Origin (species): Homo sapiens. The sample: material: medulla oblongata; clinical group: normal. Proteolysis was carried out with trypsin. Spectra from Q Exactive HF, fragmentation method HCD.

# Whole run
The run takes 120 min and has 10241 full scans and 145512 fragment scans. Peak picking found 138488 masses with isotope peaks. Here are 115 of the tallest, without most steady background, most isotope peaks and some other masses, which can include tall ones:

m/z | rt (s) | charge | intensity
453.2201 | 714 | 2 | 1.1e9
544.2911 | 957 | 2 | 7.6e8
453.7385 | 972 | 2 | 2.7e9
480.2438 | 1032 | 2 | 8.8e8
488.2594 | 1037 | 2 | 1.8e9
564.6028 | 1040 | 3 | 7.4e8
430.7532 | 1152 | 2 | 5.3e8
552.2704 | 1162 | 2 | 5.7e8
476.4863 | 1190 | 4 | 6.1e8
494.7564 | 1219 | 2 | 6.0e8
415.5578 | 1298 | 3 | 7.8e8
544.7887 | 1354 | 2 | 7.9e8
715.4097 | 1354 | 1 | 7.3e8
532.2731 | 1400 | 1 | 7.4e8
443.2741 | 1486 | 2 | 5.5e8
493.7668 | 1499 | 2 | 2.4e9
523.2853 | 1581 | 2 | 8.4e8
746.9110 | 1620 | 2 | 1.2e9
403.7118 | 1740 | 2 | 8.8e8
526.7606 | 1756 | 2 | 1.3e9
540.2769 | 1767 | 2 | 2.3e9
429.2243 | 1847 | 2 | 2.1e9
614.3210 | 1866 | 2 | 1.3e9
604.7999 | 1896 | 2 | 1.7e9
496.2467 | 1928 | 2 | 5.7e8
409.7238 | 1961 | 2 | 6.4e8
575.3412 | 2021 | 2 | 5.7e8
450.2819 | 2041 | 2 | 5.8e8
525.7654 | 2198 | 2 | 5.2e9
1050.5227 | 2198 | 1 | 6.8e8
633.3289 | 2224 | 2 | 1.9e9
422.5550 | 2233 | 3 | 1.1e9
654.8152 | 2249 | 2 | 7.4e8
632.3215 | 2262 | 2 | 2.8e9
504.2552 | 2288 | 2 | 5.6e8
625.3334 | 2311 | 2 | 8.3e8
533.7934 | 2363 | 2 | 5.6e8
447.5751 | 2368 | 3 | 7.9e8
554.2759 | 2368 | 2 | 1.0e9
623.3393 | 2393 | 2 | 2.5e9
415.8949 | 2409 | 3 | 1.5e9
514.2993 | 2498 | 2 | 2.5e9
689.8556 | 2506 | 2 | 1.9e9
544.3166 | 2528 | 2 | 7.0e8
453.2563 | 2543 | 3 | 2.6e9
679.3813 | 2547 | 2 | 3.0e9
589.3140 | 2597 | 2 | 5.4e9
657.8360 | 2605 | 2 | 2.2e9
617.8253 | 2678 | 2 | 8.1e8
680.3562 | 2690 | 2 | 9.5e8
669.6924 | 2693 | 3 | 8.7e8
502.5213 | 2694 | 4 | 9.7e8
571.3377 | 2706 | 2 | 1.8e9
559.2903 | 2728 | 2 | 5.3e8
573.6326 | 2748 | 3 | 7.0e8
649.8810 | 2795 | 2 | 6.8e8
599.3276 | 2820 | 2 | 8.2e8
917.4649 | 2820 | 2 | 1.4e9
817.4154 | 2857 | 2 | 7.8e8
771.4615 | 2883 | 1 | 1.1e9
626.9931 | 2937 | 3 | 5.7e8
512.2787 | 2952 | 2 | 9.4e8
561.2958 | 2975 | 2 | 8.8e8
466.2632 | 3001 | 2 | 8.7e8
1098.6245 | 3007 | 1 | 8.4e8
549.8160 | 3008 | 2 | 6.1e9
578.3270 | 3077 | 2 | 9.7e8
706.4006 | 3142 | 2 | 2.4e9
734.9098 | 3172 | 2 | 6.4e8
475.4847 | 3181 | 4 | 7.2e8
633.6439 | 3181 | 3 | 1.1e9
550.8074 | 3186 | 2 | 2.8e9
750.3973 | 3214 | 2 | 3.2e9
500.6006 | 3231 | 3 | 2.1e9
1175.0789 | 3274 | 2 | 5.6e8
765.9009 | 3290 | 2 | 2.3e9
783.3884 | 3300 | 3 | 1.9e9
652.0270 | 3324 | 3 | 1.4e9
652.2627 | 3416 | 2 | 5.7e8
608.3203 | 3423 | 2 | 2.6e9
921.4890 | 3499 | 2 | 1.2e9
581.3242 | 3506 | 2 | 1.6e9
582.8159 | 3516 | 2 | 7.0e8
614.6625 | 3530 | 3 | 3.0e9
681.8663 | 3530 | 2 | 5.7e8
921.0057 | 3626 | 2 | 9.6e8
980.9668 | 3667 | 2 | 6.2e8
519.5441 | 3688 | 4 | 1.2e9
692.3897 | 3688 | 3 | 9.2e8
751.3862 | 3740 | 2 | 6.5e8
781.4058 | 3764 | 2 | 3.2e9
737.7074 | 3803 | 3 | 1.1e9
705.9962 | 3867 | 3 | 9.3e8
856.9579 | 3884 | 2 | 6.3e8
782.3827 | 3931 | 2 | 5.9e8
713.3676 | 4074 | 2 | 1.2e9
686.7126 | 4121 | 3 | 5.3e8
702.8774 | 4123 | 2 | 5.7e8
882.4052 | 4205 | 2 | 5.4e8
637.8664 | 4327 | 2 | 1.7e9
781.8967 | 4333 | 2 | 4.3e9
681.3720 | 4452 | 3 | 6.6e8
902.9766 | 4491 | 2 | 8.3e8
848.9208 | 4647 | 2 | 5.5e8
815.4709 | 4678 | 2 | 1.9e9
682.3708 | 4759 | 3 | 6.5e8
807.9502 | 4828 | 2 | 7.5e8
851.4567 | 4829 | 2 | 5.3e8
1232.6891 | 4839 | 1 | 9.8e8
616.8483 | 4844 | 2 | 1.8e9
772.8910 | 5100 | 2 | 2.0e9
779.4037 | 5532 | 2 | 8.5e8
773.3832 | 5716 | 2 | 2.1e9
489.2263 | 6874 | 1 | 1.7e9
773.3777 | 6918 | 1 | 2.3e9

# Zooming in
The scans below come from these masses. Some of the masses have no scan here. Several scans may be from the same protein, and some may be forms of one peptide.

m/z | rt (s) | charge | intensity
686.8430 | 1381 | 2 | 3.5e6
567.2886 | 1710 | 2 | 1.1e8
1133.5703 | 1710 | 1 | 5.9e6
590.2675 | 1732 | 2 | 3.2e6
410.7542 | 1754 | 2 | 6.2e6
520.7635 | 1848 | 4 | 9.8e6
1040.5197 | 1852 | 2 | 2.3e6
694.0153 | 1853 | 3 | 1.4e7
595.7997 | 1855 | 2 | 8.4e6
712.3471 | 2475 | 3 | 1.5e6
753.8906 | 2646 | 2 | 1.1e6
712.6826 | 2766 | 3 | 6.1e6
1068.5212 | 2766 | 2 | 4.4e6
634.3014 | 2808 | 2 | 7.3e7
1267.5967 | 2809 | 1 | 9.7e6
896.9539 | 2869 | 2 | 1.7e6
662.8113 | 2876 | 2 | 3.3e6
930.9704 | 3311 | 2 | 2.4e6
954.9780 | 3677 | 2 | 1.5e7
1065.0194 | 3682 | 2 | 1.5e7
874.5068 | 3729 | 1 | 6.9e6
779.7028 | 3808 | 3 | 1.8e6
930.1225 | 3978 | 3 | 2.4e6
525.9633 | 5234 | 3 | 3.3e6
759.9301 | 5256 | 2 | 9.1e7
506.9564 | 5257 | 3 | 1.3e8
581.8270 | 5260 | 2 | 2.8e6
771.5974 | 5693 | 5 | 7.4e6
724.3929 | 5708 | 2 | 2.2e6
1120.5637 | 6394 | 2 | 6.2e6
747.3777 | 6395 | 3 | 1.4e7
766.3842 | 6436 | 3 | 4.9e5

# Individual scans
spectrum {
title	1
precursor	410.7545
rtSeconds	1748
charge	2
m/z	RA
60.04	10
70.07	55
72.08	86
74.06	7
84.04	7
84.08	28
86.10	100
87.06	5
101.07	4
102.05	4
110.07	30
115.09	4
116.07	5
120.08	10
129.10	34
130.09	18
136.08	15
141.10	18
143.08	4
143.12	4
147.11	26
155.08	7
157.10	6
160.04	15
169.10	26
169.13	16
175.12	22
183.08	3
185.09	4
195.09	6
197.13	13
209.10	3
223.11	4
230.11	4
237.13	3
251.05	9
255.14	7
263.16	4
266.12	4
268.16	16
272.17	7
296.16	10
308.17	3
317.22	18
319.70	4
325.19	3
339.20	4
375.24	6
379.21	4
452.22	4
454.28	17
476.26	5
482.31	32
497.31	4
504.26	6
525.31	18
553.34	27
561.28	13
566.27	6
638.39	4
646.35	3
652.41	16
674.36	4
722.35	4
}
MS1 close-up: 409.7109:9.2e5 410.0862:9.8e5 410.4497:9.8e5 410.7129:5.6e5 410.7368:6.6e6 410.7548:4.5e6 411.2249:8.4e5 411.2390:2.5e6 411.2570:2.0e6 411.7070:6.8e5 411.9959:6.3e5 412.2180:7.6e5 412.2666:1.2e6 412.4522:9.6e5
ID: APVAPLPR
P(correct): 0.99
Ions assigned: y1 = 175.12, y2 = 272.17, y4 = 482.31, y5 = 553.34, y6 = 652.41, y7²⁺ = 375.24, b2 = 169.10, b3 = 268.16, b4 = 339.20, y2-NH3 = 255.14, a2 = 141.10, PV-CO internal = 169.13, PV internal = 197.13, P immonium = 70.07, V immonium = 72.08, L/I immonium = 86.10

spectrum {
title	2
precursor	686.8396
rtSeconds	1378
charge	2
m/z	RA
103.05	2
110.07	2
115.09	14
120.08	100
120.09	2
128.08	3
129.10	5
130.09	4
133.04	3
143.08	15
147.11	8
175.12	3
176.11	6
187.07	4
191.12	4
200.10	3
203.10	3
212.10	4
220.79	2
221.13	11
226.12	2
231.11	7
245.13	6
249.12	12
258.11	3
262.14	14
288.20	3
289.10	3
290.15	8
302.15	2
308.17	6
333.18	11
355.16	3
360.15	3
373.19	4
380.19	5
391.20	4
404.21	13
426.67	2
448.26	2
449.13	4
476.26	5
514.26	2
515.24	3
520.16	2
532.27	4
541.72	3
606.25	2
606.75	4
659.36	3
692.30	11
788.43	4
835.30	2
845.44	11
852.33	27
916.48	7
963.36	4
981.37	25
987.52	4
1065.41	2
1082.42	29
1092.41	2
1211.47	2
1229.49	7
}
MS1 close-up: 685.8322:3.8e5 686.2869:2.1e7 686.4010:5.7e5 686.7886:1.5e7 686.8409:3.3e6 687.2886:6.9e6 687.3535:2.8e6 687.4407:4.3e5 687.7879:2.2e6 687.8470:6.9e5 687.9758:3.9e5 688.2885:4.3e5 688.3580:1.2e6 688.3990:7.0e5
ID: GEAQAAGPSGVSVSR
P(correct): 0.90
Ions assigned: y1 = 175.12, y8 = 788.43, y9 = 845.44, y10 = 916.48, y11 = 987.52, b2 = 187.07, b3 = 258.11, y2-NH3 = 245.13

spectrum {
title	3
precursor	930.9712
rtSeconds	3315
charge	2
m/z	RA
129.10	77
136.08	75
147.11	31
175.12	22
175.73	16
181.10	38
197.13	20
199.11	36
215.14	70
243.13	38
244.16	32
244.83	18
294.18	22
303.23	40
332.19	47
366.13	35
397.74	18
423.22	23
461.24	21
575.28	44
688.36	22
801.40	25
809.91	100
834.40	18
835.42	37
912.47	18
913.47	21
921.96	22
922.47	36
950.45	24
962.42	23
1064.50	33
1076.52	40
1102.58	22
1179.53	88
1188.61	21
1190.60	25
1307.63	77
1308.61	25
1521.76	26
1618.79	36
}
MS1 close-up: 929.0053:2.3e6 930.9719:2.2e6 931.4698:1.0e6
ID: ELPTLKDNDFINEGQK
P(correct): 0.99
Ions assigned: y1 = 147.11, y3 = 332.19, y4 = 461.24, y5 = 575.28, y6 = 688.36, y7 = 835.42, y8 = 950.45, y9 = 1064.50, y10 = 1179.53, y11 = 1307.63, y13 = 1521.76, y14 = 1618.79, y14²⁺ = 809.91, b2 = 243.13, y1-H2O = 129.10, y14-NH3²⁺ = 801.40, b4-H2O = 423.22, a2 = 215.14, precursor-H2O²⁺ = 921.96, precursor-NH3²⁺ = 922.47, PT-H2O internal = 181.10, PT internal = 199.11

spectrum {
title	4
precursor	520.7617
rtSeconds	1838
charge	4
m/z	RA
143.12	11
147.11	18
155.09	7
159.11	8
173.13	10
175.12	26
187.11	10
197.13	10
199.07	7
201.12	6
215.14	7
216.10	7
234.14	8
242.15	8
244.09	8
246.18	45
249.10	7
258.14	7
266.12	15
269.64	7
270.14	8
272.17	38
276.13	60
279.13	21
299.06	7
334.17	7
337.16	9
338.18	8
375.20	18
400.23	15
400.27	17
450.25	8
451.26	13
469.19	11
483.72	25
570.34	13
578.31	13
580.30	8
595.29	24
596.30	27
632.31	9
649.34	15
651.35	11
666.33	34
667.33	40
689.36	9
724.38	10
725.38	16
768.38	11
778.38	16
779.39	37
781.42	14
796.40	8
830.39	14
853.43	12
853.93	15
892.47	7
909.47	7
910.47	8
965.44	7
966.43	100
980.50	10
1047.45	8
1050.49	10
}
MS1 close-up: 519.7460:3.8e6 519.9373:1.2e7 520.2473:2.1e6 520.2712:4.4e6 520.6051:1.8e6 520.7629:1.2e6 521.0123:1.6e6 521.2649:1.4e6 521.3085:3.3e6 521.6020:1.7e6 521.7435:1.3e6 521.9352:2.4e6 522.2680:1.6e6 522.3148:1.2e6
ID: VSSTGLSLKKEEEEEEASK
P(correct): 0.90
Ions assigned: y1 = 147.11, y2 = 234.14, y13²⁺ = 768.38, y15²⁺ = 853.43, b2 = 187.11, b7 = 632.31, a2 = 159.11, y15²⁺ 13C = 853.93
Further peaks fit a co-eluting peptide: HQALQAEIAGHEPR, 3+, precursor 519.60. Ions: y1 = 175.12, b2 = 266.12, y2 = 272.17, b3 = 337.16, b4 = 450.25, b5 = 578.31, y5 = 595.29, b6 = 649.34, y6 = 666.33, b7 = 778.38

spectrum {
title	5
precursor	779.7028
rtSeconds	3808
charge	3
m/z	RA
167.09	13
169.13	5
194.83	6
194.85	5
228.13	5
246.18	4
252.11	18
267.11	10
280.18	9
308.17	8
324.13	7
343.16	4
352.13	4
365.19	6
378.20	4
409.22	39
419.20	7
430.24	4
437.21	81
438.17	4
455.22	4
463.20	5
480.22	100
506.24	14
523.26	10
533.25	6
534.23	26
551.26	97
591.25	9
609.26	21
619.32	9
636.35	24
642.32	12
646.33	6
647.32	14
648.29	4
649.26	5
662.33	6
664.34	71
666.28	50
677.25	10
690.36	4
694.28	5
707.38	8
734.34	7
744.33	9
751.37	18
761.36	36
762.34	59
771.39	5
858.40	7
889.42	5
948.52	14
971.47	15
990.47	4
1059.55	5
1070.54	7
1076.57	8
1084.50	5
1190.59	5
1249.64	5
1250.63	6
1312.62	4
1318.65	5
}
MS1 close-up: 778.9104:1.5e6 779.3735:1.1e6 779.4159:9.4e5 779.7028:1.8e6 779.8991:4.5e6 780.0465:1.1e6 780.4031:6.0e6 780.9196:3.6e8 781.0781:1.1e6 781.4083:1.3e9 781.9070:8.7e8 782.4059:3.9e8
ID: unknown

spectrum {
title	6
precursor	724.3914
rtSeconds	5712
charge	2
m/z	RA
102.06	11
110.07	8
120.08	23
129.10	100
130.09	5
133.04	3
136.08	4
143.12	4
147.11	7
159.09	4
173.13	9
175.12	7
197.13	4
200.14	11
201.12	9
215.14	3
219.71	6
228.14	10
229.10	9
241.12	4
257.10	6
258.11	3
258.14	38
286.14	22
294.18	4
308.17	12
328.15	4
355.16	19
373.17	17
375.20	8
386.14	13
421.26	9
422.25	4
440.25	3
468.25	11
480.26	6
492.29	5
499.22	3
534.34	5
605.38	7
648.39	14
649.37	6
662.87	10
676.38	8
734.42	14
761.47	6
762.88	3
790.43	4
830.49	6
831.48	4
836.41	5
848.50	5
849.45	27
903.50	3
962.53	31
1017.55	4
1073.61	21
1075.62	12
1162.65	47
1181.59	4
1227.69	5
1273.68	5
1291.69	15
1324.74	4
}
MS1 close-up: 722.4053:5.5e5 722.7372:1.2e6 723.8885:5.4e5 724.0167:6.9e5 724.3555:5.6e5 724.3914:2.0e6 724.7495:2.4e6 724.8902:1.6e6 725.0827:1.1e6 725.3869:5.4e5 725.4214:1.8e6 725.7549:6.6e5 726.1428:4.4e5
ID: [Carbamidomethyl]-VESLLDELAFVR
P(correct): 0.80
Could also be: something else (confidence 0.20)
Ions assigned: y1 = 175.12, y3 = 421.26, y4 = 492.29, y5 = 605.38, y6 = 734.42, y7 = 849.45, y8 = 962.53, y9 = 1075.62, y10 = 1162.65, y11 = 1291.69, b2 = 286.14, b3 = 373.17, b11 = 1273.68, b3-H2O = 355.16, b4-H2O = 468.25, a1 = 129.10, a2 = 258.14, SL-CO internal = 173.13, SL internal = 201.12, E immonium = 102.06, F immonium = 120.08

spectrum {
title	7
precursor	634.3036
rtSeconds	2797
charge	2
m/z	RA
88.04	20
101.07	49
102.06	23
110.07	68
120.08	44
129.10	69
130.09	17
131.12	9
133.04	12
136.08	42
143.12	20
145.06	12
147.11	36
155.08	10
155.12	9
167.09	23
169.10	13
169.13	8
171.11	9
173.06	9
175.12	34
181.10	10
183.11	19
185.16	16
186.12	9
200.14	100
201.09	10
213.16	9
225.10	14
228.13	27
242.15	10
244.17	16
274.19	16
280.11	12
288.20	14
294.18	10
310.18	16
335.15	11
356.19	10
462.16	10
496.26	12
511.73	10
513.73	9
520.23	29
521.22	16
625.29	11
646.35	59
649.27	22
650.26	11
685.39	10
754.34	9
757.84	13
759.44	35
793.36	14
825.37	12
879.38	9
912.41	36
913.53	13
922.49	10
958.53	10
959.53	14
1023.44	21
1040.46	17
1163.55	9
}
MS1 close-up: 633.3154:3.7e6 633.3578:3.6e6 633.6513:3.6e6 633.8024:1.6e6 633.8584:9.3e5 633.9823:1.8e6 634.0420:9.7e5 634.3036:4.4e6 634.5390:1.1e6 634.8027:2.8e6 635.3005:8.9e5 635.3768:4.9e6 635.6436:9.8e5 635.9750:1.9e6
ID: NLQSAEEWYK
P(correct): 0.99
Ions assigned: y1 = 147.11, y2 = 310.18, y3 = 496.26, y4 = 625.29, y5 = 754.34, y6 = 825.37, y7 = 912.41, y8 = 1040.46, b2 = 228.13, b3 = 356.19, y1-H2O = 129.10, y1-NH3 = 130.09, y8-NH3 = 1023.44, y8-H2O²⁺ = 511.73, a2 = 200.14, Q immonium = 101.07, E immonium = 102.06, Y immonium = 136.08

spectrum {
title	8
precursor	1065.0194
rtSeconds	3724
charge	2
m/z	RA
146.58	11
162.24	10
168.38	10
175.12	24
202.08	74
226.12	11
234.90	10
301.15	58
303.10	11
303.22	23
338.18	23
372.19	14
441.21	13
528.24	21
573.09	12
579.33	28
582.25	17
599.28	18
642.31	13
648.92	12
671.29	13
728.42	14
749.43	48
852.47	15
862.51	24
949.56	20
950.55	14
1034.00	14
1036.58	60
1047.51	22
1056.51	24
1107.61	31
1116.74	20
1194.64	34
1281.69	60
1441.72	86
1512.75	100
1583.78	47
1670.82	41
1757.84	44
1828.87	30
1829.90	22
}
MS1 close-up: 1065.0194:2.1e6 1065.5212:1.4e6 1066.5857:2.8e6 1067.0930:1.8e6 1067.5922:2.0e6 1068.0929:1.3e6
ID: SNVASSAAC[Carbamidomethyl]SSASSLGLGLAYR
P(correct): 0.99
Ions assigned: y1 = 175.12, y2 = 338.18, y5 = 579.33, y7 = 749.43, y8 = 862.51, y9 = 949.56, y10 = 1036.58, y11 = 1107.61, y12 = 1194.64, y13 = 1281.69, y14 = 1441.72, y15 = 1512.75, y16 = 1583.78, y17 = 1670.82, y18 = 1757.84, y19 = 1828.87, b2 = 202.08, b3 = 301.15, b4 = 372.19, b5-H2O = 441.21, b6-H2O = 528.24, b7-H2O = 599.28, b8-NH3 = 671.29, precursor-NH3²⁺ = 1056.51

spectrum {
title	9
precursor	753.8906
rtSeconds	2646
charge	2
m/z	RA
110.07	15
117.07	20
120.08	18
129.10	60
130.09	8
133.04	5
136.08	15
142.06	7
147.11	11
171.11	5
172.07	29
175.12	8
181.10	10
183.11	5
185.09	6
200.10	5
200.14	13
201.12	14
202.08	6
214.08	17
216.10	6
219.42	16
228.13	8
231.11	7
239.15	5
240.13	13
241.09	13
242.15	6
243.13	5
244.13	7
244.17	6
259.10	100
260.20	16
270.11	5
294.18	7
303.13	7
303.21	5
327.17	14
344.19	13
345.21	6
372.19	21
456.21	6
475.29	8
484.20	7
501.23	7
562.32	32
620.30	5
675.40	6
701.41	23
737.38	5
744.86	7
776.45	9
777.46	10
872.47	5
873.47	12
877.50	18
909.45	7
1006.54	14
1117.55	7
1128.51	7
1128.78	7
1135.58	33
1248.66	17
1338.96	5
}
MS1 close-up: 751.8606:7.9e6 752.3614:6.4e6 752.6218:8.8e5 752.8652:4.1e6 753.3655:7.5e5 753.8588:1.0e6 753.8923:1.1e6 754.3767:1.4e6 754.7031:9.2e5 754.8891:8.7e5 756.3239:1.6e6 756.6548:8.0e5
ID: [Carbamidomethyl]-SNIEETTISSQKI
P(correct): 0.70
Could also be: something else (confidence 0.30)
Ions assigned: y2 = 260.20, y4 = 475.29, y5 = 562.32, y6 = 675.40, y7 = 776.45, y8 = 877.50, y9 = 1006.54, y10 = 1135.58, y11 = 1248.66, b2 = 259.10, b3 = 372.19, b4 = 501.23, b2-H2O = 241.09, b4-NH3 = 484.20, a1 = 117.07, a2 = 231.11, a3 = 344.19, IS-H2O internal = 183.11, NI-CO internal = 200.14, IS internal = 201.12, SQ internal = 216.10, NI internal = 228.13, IE internal = 243.13, SSQ internal = 303.13

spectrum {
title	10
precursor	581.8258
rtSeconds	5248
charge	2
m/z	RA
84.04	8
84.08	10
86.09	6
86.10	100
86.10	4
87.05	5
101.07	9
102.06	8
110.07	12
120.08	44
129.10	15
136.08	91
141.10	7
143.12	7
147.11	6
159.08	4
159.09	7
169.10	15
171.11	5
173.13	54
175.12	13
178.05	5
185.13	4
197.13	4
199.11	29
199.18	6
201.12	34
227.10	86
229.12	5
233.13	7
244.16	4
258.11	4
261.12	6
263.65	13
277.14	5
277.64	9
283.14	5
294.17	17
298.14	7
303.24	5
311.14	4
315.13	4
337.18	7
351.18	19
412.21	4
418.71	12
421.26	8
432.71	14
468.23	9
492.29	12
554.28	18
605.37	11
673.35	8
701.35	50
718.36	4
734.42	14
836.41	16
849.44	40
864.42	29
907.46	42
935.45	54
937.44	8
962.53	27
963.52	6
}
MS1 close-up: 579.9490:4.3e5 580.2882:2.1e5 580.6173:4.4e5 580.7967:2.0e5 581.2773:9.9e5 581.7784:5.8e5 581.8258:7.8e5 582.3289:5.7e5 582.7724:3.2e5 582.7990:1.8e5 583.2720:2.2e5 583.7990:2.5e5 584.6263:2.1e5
ID: SLLDELAFVR
P(correct): 0.99
Ions assigned: y1 = 175.12, y3 = 421.26, y4 = 492.29, y5 = 605.37, y6 = 734.42, y7 = 849.44, y8 = 962.53, b2 = 201.12, a2 = 173.13, E-H2O immonium = 84.04, L/I immonium = 86.10, E immonium = 102.06, F immonium = 120.08

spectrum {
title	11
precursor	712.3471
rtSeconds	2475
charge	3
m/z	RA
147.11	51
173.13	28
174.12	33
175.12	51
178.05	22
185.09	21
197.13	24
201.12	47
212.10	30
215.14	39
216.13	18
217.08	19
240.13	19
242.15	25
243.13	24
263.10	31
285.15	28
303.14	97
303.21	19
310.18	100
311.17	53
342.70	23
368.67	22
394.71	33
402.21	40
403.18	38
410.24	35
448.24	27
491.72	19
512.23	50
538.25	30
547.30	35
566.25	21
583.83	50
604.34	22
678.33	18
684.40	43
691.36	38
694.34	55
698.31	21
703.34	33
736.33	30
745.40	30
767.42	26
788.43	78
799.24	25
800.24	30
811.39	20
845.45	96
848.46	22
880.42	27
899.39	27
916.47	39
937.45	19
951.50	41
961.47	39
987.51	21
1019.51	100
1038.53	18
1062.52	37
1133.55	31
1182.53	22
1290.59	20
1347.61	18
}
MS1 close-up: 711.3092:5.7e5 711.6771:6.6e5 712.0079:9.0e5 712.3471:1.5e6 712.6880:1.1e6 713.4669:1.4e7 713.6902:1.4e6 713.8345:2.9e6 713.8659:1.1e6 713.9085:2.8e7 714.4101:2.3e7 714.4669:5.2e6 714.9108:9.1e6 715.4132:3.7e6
Against scan 2, this peptide measures about 762.35 Da heavier. Recurring here: scan 2's y1, y8, y9, y10 and y11.
ID: FDLSGSRGEAQAAGPSGVSVSR
P(correct): 0.90
Ions assigned: y1 = 175.12, y4 = 448.24, y6 = 604.34, y7 = 691.36, y8 = 788.43, y8²⁺ = 394.71, y9 = 845.45, y10 = 916.47, y11 = 987.51, y19²⁺ = 880.42, b2 = 263.10, b13 = 1290.59, b14 = 1347.61, b20²⁺ = 937.45, y15-NH3²⁺ = 678.33, b11-NH3²⁺ = 566.25

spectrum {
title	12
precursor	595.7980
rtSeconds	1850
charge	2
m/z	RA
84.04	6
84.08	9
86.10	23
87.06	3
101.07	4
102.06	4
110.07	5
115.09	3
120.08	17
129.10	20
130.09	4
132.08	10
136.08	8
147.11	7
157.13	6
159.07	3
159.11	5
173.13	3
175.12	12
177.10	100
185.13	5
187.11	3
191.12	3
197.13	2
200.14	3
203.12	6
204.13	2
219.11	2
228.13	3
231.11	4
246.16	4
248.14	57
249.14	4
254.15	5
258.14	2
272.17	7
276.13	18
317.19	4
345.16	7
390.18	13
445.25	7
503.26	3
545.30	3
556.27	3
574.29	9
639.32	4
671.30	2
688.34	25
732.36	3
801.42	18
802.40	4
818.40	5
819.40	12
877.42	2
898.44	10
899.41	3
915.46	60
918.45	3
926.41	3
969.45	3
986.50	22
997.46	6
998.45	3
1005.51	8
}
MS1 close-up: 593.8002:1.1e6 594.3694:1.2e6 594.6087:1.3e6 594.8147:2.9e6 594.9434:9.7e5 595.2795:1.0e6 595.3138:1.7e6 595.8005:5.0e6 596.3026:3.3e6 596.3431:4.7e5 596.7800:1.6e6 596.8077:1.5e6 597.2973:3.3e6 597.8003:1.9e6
ID: [Carbamidomethyl]-FANLNEQAAR
P(correct): 0.85
Could also be: something else (confidence 0.15)
Ions assigned: y1 = 175.12, y2 = 246.16, y3 = 317.19, y4 = 445.25, y5 = 574.29, y6 = 688.34, y7 = 801.42, y8 = 915.46, y9 = 986.50, b2 = 276.13, b3 = 390.18, b4 = 503.26, y6-NH3 = 671.30, y8-NH3 = 898.44, a1 = 177.10, a2 = 248.14, NL-CO internal = 200.14, NL internal = 228.13, E-H2O immonium = 84.04, L/I immonium = 86.10, N immonium = 87.06, Q immonium = 101.07, E immonium = 102.06, F immonium = 120.08

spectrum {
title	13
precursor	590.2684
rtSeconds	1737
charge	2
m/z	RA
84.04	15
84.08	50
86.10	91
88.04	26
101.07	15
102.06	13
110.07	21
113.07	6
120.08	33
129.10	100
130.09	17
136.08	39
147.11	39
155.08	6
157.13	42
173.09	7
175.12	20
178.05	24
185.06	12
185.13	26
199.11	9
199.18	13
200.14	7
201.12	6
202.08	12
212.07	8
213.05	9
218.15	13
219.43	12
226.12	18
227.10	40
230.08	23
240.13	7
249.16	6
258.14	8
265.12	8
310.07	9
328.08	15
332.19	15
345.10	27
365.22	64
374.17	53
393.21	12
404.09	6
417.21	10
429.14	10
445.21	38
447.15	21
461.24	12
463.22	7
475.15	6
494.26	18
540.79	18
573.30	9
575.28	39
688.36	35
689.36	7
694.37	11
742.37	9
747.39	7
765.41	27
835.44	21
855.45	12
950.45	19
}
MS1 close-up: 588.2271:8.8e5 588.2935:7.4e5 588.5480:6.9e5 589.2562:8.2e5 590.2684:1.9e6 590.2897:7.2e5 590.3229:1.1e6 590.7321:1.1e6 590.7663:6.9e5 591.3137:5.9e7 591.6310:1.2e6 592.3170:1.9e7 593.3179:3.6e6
Compared with scan 3, this peptide measures about 681.41 Da lighter. Recurring here: scan 3's y1, y3, y4, y5, y6, y7 and y8.
ID: DNDFINEGQK
P(correct): 0.60
Could also be: DNDFLNEGQK (confidence 0.40)
The I/L forms fit the peaks equally well.
Ions assigned under the best match: y1 = 147.11, y3 = 332.19, y4 = 461.24, y5 = 575.28, y6 = 688.36, y7 = 835.44, y8 = 950.45, b2 = 230.08, b3 = 345.10, y1-H2O = 129.10, y1-NH3 = 130.09, y2-NH3 = 258.14, b2-H2O = 212.07, b2-NH3 = 213.05, b3-NH3 = 328.08, b4-NH3 = 475.15, a1 = 88.04, a2 = 202.08, E-H2O immonium = 84.04, K-NH3 immonium = 84.08, L/I immonium = 86.10, Q immonium = 101.07, E immonium = 102.06, F immonium = 120.08

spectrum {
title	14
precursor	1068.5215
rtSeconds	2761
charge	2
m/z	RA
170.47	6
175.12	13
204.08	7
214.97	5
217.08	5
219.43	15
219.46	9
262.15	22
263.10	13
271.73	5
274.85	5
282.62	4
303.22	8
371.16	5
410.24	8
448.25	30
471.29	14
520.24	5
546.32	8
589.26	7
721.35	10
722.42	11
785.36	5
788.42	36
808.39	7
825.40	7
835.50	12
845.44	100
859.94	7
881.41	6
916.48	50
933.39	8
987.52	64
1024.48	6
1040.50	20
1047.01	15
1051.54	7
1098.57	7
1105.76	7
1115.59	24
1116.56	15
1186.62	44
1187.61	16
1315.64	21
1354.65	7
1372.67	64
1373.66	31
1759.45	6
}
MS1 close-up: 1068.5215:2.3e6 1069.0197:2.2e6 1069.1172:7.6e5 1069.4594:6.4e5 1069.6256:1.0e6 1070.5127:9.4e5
Relative to scan 11, this peptide measures about 1.01 Da heavier. The peaks in common include that scan's b2, y1, y4, y8, y9, y10 and y11.
ID: FDLSGSR[Deamidated]GEAQAAGPSGVSVSR
P(correct): 0.99
Ions assigned: y1 = 175.12, y2 = 262.15, y4 = 448.25, y8 = 788.42, y9 = 845.44, y10 = 916.48, y11 = 987.52, y13 = 1186.62, y15 = 1372.67, b2 = 263.10, b5 = 520.24, y15-H2O = 1354.65, b6-H2O = 589.26, b9-NH3 = 933.39

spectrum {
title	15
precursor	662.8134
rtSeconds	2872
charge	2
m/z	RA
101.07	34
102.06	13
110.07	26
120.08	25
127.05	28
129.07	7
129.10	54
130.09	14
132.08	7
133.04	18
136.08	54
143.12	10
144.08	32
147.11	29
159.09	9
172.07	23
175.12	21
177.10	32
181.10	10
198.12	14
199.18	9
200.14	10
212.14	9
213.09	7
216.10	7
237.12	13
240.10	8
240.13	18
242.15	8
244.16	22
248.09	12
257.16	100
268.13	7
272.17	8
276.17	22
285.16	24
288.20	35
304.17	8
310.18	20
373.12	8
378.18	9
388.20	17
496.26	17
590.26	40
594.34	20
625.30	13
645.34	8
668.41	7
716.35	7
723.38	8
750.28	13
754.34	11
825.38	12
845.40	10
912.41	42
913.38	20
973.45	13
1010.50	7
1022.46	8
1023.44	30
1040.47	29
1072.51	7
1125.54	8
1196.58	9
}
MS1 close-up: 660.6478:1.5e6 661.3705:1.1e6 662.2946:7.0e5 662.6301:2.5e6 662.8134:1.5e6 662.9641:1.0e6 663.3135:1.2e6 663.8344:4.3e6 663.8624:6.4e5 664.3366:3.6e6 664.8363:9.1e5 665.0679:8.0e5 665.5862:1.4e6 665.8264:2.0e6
Relative to scan 7, this peptide measures about 57.02 Da heavier. The peaks in common include scan 7's y1, y2, y3, y4, y5, y6, y7 and y8.
ID: [Carbamidomethyl]-NLQSAEEWYK
P(correct): 0.85
Could also be: something else (confidence 0.15)
Ions assigned: y1 = 147.11, y2 = 310.18, y3 = 496.26, y4 = 625.30, y5 = 754.34, y6 = 825.38, y7 = 912.41, y8 = 1040.47, b1 = 172.07, y1-H2O = 129.10, y1-NH3 = 130.09, y8-H2O = 1022.46, y8-NH3 = 1023.44, b2-NH3 = 268.13, a1 = 144.08, a2 = 257.16, QS internal = 216.10, LQ internal = 242.15, Q immonium = 101.07, E immonium = 102.06, Y immonium = 136.08, W immonium = 159.09

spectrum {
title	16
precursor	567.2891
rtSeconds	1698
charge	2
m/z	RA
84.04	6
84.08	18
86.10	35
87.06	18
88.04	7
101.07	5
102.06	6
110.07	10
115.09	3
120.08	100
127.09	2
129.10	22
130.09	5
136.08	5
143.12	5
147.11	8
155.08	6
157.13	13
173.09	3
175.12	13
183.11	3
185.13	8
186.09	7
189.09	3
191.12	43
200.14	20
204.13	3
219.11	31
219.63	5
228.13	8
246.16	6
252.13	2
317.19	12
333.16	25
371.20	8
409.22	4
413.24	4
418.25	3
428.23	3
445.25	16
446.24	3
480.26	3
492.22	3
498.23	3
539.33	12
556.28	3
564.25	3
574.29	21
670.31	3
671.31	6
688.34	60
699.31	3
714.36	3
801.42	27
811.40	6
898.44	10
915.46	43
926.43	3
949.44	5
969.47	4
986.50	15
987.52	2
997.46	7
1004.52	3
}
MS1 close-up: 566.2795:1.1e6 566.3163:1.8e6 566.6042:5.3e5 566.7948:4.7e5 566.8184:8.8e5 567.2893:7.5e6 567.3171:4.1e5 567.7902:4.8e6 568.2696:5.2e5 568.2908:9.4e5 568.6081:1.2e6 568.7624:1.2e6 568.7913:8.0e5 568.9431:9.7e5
Compared with scan 12, this peptide measures about 57.02 Da lighter. Recurring here: scan 12's y2, y3, y4, y5, y6, y7, y8 and y9. Shifted by that mass: scan 12's b2 to 219.11, b3 to 333.16, b4 to 446.24.
ID: FANLNEQAAR
P(correct): 0.99
Ions assigned: y1 = 175.12, y2 = 246.16, y3 = 317.19, y4 = 445.25, y5 = 574.29, y6 = 688.34, y7 = 801.42, y8 = 915.46, y9 = 986.50, b2 = 219.11, b3 = 333.16, b4 = 446.24, y5-H2O = 556.28, y8-NH3 = 898.44, y9-NH3 = 969.47, b4-H2O = 428.23, b6-H2O = 671.31, a2 = 191.12, a4 = 418.25, AN internal = 186.09, NL-CO internal = 200.14, NL internal = 228.13, E-H2O immonium = 84.04, L/I immonium = 86.10, N immonium = 87.06, Q immonium = 101.07, E immonium = 102.06, F immonium = 120.08

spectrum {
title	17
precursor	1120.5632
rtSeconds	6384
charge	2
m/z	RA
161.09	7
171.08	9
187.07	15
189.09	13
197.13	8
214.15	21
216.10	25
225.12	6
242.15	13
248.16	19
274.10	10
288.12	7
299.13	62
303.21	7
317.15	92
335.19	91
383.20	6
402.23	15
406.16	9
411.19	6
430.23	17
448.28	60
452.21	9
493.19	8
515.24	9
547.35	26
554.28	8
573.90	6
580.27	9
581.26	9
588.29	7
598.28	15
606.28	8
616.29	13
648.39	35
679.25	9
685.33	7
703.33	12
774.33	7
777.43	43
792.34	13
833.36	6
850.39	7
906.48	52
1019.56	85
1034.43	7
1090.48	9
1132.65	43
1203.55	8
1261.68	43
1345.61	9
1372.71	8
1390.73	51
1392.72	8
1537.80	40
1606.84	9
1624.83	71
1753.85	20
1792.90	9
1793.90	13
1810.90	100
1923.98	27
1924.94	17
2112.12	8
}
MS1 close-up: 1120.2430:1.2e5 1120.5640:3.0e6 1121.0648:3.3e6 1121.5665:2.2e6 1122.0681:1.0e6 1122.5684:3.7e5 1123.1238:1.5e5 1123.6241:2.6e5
ID: TSQIGESFEEILEETVISTK
P(correct): 0.99
Ions assigned: y2 = 248.16, y3 = 335.19, y4 = 448.28, y5 = 547.35, y6 = 648.39, y7 = 777.43, y8 = 906.48, y9 = 1019.56, y10 = 1132.65, y11 = 1261.68, y12 = 1390.73, y13 = 1537.80, y14 = 1624.83, y16 = 1810.90, y17 = 1923.98, b2 = 189.09, b3 = 317.15, b4 = 430.23, b6 = 616.29, b7 = 703.33, b8 = 850.39, y12-H2O = 1372.71, y14-H2O = 1606.84, y16-H2O = 1792.90, b2-H2O = 171.08, b3-H2O = 299.13, b6-H2O = 598.28, b8-NH3 = 833.36, b10-H2O = 1090.48, b11-H2O = 1203.55, a2 = 161.09, a4 = 402.23, GE internal = 187.07, QI-CO internal = 214.15, SQ internal = 216.10, QI internal = 242.15, GES internal = 274.10, FEE internal = 406.16, y16-H2O 13C = 1793.90

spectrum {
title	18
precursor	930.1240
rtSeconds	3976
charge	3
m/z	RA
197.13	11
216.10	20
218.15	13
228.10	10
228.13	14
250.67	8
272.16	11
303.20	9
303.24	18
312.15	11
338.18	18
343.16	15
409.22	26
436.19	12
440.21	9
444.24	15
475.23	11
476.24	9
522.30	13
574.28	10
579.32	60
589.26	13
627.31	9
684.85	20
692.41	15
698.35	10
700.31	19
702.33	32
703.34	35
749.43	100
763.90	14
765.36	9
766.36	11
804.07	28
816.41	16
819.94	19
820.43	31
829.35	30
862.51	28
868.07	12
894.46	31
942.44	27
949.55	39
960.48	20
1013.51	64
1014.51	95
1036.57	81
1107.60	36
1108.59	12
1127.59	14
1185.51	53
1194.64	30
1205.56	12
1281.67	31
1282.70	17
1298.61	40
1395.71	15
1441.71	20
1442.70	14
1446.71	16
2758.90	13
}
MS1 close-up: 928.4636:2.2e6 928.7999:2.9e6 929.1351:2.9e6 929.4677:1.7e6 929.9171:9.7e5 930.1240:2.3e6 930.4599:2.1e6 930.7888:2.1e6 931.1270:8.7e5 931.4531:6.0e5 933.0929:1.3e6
Compared with scan 8, this peptide measures about 659.33 Da heavier. Shared peaks include that scan's y7, y8, y9, y10, y11, y12, y13 and y14. Moved by the same mass: scan 8's b3 to 960.48 (b9 here).
ID: SQSLSRSN[Deamidated]VASSAAC[Carbamidomethyl]SSASSLGLGLAYR
P(correct): 0.90
Ions assigned: y2 = 338.18, y3 = 409.22, y4 = 522.30, y5 = 579.32, y6 = 692.41, y7 = 749.43, y8 = 862.51, y9 = 949.55, y10 = 1036.57, y11 = 1107.60, y12 = 1194.64, y13 = 1281.67, y14 = 1441.71, b2 = 216.10, b9 = 960.48, b12 = 1205.56, b10-H2O = 1013.51, b27-H2O²⁺ = 1298.61, GLG internal = 228.13

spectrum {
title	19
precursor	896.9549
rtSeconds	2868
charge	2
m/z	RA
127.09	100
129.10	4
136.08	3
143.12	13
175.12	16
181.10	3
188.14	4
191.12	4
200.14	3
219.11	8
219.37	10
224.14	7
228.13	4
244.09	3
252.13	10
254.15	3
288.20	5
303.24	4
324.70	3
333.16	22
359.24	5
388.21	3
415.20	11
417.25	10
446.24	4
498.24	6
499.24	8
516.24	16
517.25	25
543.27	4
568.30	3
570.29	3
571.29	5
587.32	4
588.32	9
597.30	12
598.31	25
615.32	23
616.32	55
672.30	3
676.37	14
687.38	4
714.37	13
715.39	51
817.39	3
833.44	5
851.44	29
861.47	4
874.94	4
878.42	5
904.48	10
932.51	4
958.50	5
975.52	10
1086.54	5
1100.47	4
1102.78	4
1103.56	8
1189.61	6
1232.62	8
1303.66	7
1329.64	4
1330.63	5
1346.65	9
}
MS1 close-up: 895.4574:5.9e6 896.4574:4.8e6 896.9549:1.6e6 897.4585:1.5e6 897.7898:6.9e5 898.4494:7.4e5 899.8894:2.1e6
ID: FANLNEQ[Deamidated]AARSTEAIR selected as M+1
P(correct): 0.90
Ions assigned: y1 = 175.12, y2 = 288.20, y3 = 359.24, y6 = 676.37, y10 = 1103.56, y11 = 1232.62, y12 = 1346.65, b2 = 219.11, b3 = 333.16, b4 = 446.24, y10-NH3 = 1086.54, y12-NH3 = 1329.64, b6-NH3 = 672.30, a2 = 191.12

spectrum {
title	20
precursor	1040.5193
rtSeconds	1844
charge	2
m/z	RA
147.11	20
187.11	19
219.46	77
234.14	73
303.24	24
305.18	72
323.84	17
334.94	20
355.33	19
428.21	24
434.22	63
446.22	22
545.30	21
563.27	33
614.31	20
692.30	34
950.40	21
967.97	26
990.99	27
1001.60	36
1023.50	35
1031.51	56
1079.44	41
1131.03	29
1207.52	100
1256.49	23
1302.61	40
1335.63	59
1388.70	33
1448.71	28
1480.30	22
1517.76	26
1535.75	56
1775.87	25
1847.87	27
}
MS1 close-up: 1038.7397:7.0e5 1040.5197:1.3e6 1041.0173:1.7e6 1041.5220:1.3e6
The same neutral mass as scan 4, at another charge and at about the same time. Recurring here: that scan's b2, y1 and y2.
ID: VSSTGLSLKKEEEEEEASK
P(correct): 0.99
Ions assigned: y1 = 147.11, y2 = 234.14, y3 = 305.18, y4 = 434.22, y5 = 563.27, y6 = 692.30, y8 = 950.40, y9 = 1079.44, y10 = 1207.52, y11 = 1335.63, y12 = 1448.71, y13 = 1535.75, y18²⁺ = 990.99, b2 = 187.11, b6 = 545.30, b10 = 1001.60, b13 = 1388.70, b14 = 1517.76, b16 = 1775.87, b7-H2O = 614.31, precursor-H2O²⁺ = 1031.51

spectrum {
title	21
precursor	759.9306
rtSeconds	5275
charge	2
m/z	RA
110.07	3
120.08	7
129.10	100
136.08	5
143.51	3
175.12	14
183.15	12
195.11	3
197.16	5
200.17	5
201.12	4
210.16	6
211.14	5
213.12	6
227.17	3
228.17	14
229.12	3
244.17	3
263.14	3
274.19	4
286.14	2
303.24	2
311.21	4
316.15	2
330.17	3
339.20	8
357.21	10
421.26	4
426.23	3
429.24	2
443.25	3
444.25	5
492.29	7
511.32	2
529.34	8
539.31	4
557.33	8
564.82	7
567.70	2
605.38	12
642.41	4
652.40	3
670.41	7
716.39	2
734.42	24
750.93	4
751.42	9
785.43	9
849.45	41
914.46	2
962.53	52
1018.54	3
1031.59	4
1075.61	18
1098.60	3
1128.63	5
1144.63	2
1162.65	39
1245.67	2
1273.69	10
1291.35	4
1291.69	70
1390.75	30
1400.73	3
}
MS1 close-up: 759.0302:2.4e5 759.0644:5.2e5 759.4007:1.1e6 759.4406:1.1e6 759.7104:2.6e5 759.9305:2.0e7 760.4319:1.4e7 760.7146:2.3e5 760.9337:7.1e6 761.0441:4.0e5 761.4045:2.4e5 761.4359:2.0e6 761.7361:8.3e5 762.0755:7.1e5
Relative to scan 10, this peptide measures about 356.21 Da heavier. The peaks in common include that scan's y1, y3, y4, y5, y6, y7 and y8. Shifted by that mass: scan 10's b2 to 557.33 (b5 here).
ID: KVESLLDELAFVR
P(correct): 0.99
Ions assigned: y1 = 175.12, y2 = 274.19, y3 = 421.26, y4 = 492.29, y5 = 605.38, y6 = 734.42, y7 = 849.45, y8 = 962.53, y9 = 1075.61, y10 = 1162.65, y11 = 1291.69, y12 = 1390.75, b2 = 228.17, b3 = 357.21, b4 = 444.25, b5 = 557.33, b6 = 670.41, b7 = 785.43, b10 = 1098.60, b11 = 1245.67, y10-H2O = 1144.63, y11-H2O = 1273.69, b2-H2O = 210.16, b2-NH3 = 211.14, b3-H2O = 339.20, b4-H2O = 426.23, b5-H2O = 539.31, b6-H2O = 652.40, a2 = 200.17, a5 = 529.34, a6 = 642.41, precursor-H2O²⁺ = 750.93, precursor-NH3²⁺ = 751.42, SL internal = 201.12, LL internal = 227.17, VE internal = 229.12, VES internal = 316.15, ESL internal = 330.17, ESLL internal = 443.25, F immonium = 120.08

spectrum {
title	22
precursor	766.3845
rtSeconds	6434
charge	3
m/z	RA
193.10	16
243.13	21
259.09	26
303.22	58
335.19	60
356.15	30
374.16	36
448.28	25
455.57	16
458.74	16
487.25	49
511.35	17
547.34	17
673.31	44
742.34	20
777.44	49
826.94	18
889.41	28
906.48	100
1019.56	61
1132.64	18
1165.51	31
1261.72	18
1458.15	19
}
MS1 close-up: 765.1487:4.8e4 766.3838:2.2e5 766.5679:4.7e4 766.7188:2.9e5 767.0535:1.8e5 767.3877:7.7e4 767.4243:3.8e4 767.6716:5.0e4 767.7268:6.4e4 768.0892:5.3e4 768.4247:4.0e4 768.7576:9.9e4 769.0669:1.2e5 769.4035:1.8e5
Relative to scan 17, the neutral mass is about 57.02 Da heavier. Recurring here: that scan's y3, y4, y5, y7, y8, y9 and y10. Moved by the same mass: that scan's b3 to 374.16, b4 to 487.25, b6 to 673.31.
ID: [Carbamidomethyl]-TSQIGESFEEILEETVISTK
P(correct): 0.75
Could also be: something else (confidence 0.25)
Ions assigned: y3 = 335.19, y4 = 448.28, y5 = 547.34, y7 = 777.44, y8 = 906.48, y9 = 1019.56, y10 = 1132.64, b3 = 374.16, b4 = 487.25, b6 = 673.31, b10 = 1165.51, b3-H2O = 356.15, b7-H2O = 742.34, b8-H2O = 889.41, EI internal = 243.13, EE internal = 259.09

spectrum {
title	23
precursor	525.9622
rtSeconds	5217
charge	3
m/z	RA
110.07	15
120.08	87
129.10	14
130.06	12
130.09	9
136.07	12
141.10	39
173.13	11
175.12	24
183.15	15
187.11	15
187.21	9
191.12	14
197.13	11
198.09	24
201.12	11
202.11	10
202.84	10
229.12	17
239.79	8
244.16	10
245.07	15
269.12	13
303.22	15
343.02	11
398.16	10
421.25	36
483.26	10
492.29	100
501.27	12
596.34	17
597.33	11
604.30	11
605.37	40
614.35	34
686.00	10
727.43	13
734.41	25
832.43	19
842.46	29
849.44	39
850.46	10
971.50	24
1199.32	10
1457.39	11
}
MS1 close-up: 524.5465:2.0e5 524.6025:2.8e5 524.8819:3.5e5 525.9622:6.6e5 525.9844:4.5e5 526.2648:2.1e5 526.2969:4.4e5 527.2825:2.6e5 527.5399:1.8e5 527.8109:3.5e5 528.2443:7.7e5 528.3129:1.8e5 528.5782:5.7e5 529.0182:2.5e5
Against scan 21, the neutral mass is about 57.02 Da heavier. Shared peaks include that scan's y1, y3, y4, y5, y6 and y7. Moved by the same mass: scan 21's b4 to 501.27, b5 to 614.35, b6 to 727.43, b7 to 842.46.
ID: KVE[Carbamidomethyl]SLLDELAFVR
P(correct): 0.50
Could also be: [Carbamidomethyl]-KVESLLDELAFVR (confidence 0.15); K[Carbamidomethyl]VESLLDELAFVR (confidence 0.05); something else (confidence 0.30)
The fragments leave the site open.
Ions assigned under the best match: y1 = 175.12, y3 = 421.25, y4 = 492.29, y5 = 605.37, y6 = 734.41, y7 = 849.44, y12³⁺ = 483.26, b4 = 501.27, b5 = 614.35, b6 = 727.43, b7 = 842.46, b8 = 971.50, b5-H2O = 596.34, SL-CO internal = 173.13, SL internal = 201.12, LD internal = 229.12, DE internal = 245.07, F immonium = 120.08

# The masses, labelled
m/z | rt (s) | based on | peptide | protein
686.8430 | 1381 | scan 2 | GEAQAAGPSGVSVSR | KBTBD11
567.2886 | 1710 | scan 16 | FANLNEQAAR | INA
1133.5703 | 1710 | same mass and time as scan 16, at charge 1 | FANLNEQAAR | INA
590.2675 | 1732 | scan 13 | DNDFINEGQK (I or L uncertain) | PIP4K2A (or a close relative)
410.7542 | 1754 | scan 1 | APVAPLPR | KBTBD11
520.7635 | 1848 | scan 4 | VSSTGLSLKKEEEEEEASK | INA
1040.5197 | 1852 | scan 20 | VSSTGLSLKKEEEEEEASK | INA
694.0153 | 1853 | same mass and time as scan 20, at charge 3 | VSSTGLSLKKEEEEEEASK | INA
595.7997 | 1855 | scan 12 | [Carbamidomethyl]-FANLNEQAAR | INA
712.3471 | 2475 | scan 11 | FDLSGSRGEAQAAGPSGVSVSR | KBTBD11
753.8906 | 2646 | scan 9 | [Carbamidomethyl]-SNIEETTISSQKI (uncertain) | INA, if the peptide is right
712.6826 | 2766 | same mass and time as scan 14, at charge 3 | FDLSGSR[Deamidated]GEAQAAGPSGVSVSR | KBTBD11
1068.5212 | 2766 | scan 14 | FDLSGSR[Deamidated]GEAQAAGPSGVSVSR | KBTBD11
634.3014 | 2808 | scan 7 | NLQSAEEWYK | INA
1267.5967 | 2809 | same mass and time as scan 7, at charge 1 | NLQSAEEWYK | INA
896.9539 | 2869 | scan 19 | FANLNEQ[Deamidated]AARSTEAIR selected as M+1 | INA
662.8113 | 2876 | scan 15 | [Carbamidomethyl]-NLQSAEEWYK | INA
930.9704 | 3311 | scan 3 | ELPTLKDNDFINEGQK | PIP4K2A
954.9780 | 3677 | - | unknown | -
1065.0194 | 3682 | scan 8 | SNVASSAAC[Carbamidomethyl]SSASSLGLGLAYR | INA
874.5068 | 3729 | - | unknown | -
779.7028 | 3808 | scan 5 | unknown | -
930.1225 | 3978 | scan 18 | SQSLSRSN[Deamidated]VASSAAC[Carbamidomethyl]SSASSLGLGLAYR | INA
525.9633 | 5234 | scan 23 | KVE[Carbamidomethyl]SLLDELAFVR (uncertain) | INA, if the peptide is right
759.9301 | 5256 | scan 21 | KVESLLDELAFVR | INA
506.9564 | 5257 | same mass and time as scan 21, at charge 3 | KVESLLDELAFVR | INA
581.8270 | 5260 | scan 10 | SLLDELAFVR | INA
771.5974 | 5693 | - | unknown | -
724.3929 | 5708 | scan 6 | [Carbamidomethyl]-VESLLDELAFVR (uncertain) | INA, if the peptide is right
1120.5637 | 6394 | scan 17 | TSQIGESFEEILEETVISTK | INA
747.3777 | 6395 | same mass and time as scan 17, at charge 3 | TSQIGESFEEILEETVISTK | INA
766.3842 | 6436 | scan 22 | [Carbamidomethyl]-TSQIGESFEEILEETVISTK (uncertain) | INA, if the peptide is right

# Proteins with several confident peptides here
- Scans 1, 2, 11 and 14: 3 peptides of Kelch repeat and BTB domain-containing protein 11 (KBTBD11, O94819). These scans cover residues 436-443 and 505-526 of its 623 residues.
- Scans 3 and 13: 2 peptides of Phosphatidylinositol 5-phosphate 4-kinase type-2 alpha (PIP4K2A, P48426). These scans cover residues 229-244 of its 406 residues. 1 of the peptides could also come from a close relative.
- Scans 4, 7, 8, 10, 12, 15, 16, 17, 18, 19, 20 and 21: 9 peptides of Alpha-internexin (INA, Q16352). These scans cover residues 40-67, 216-228, 279-288, 291-306, 439-457 and 463-482 of its 499 residues. Scans 6, 9, 22 and 23 may belong here too.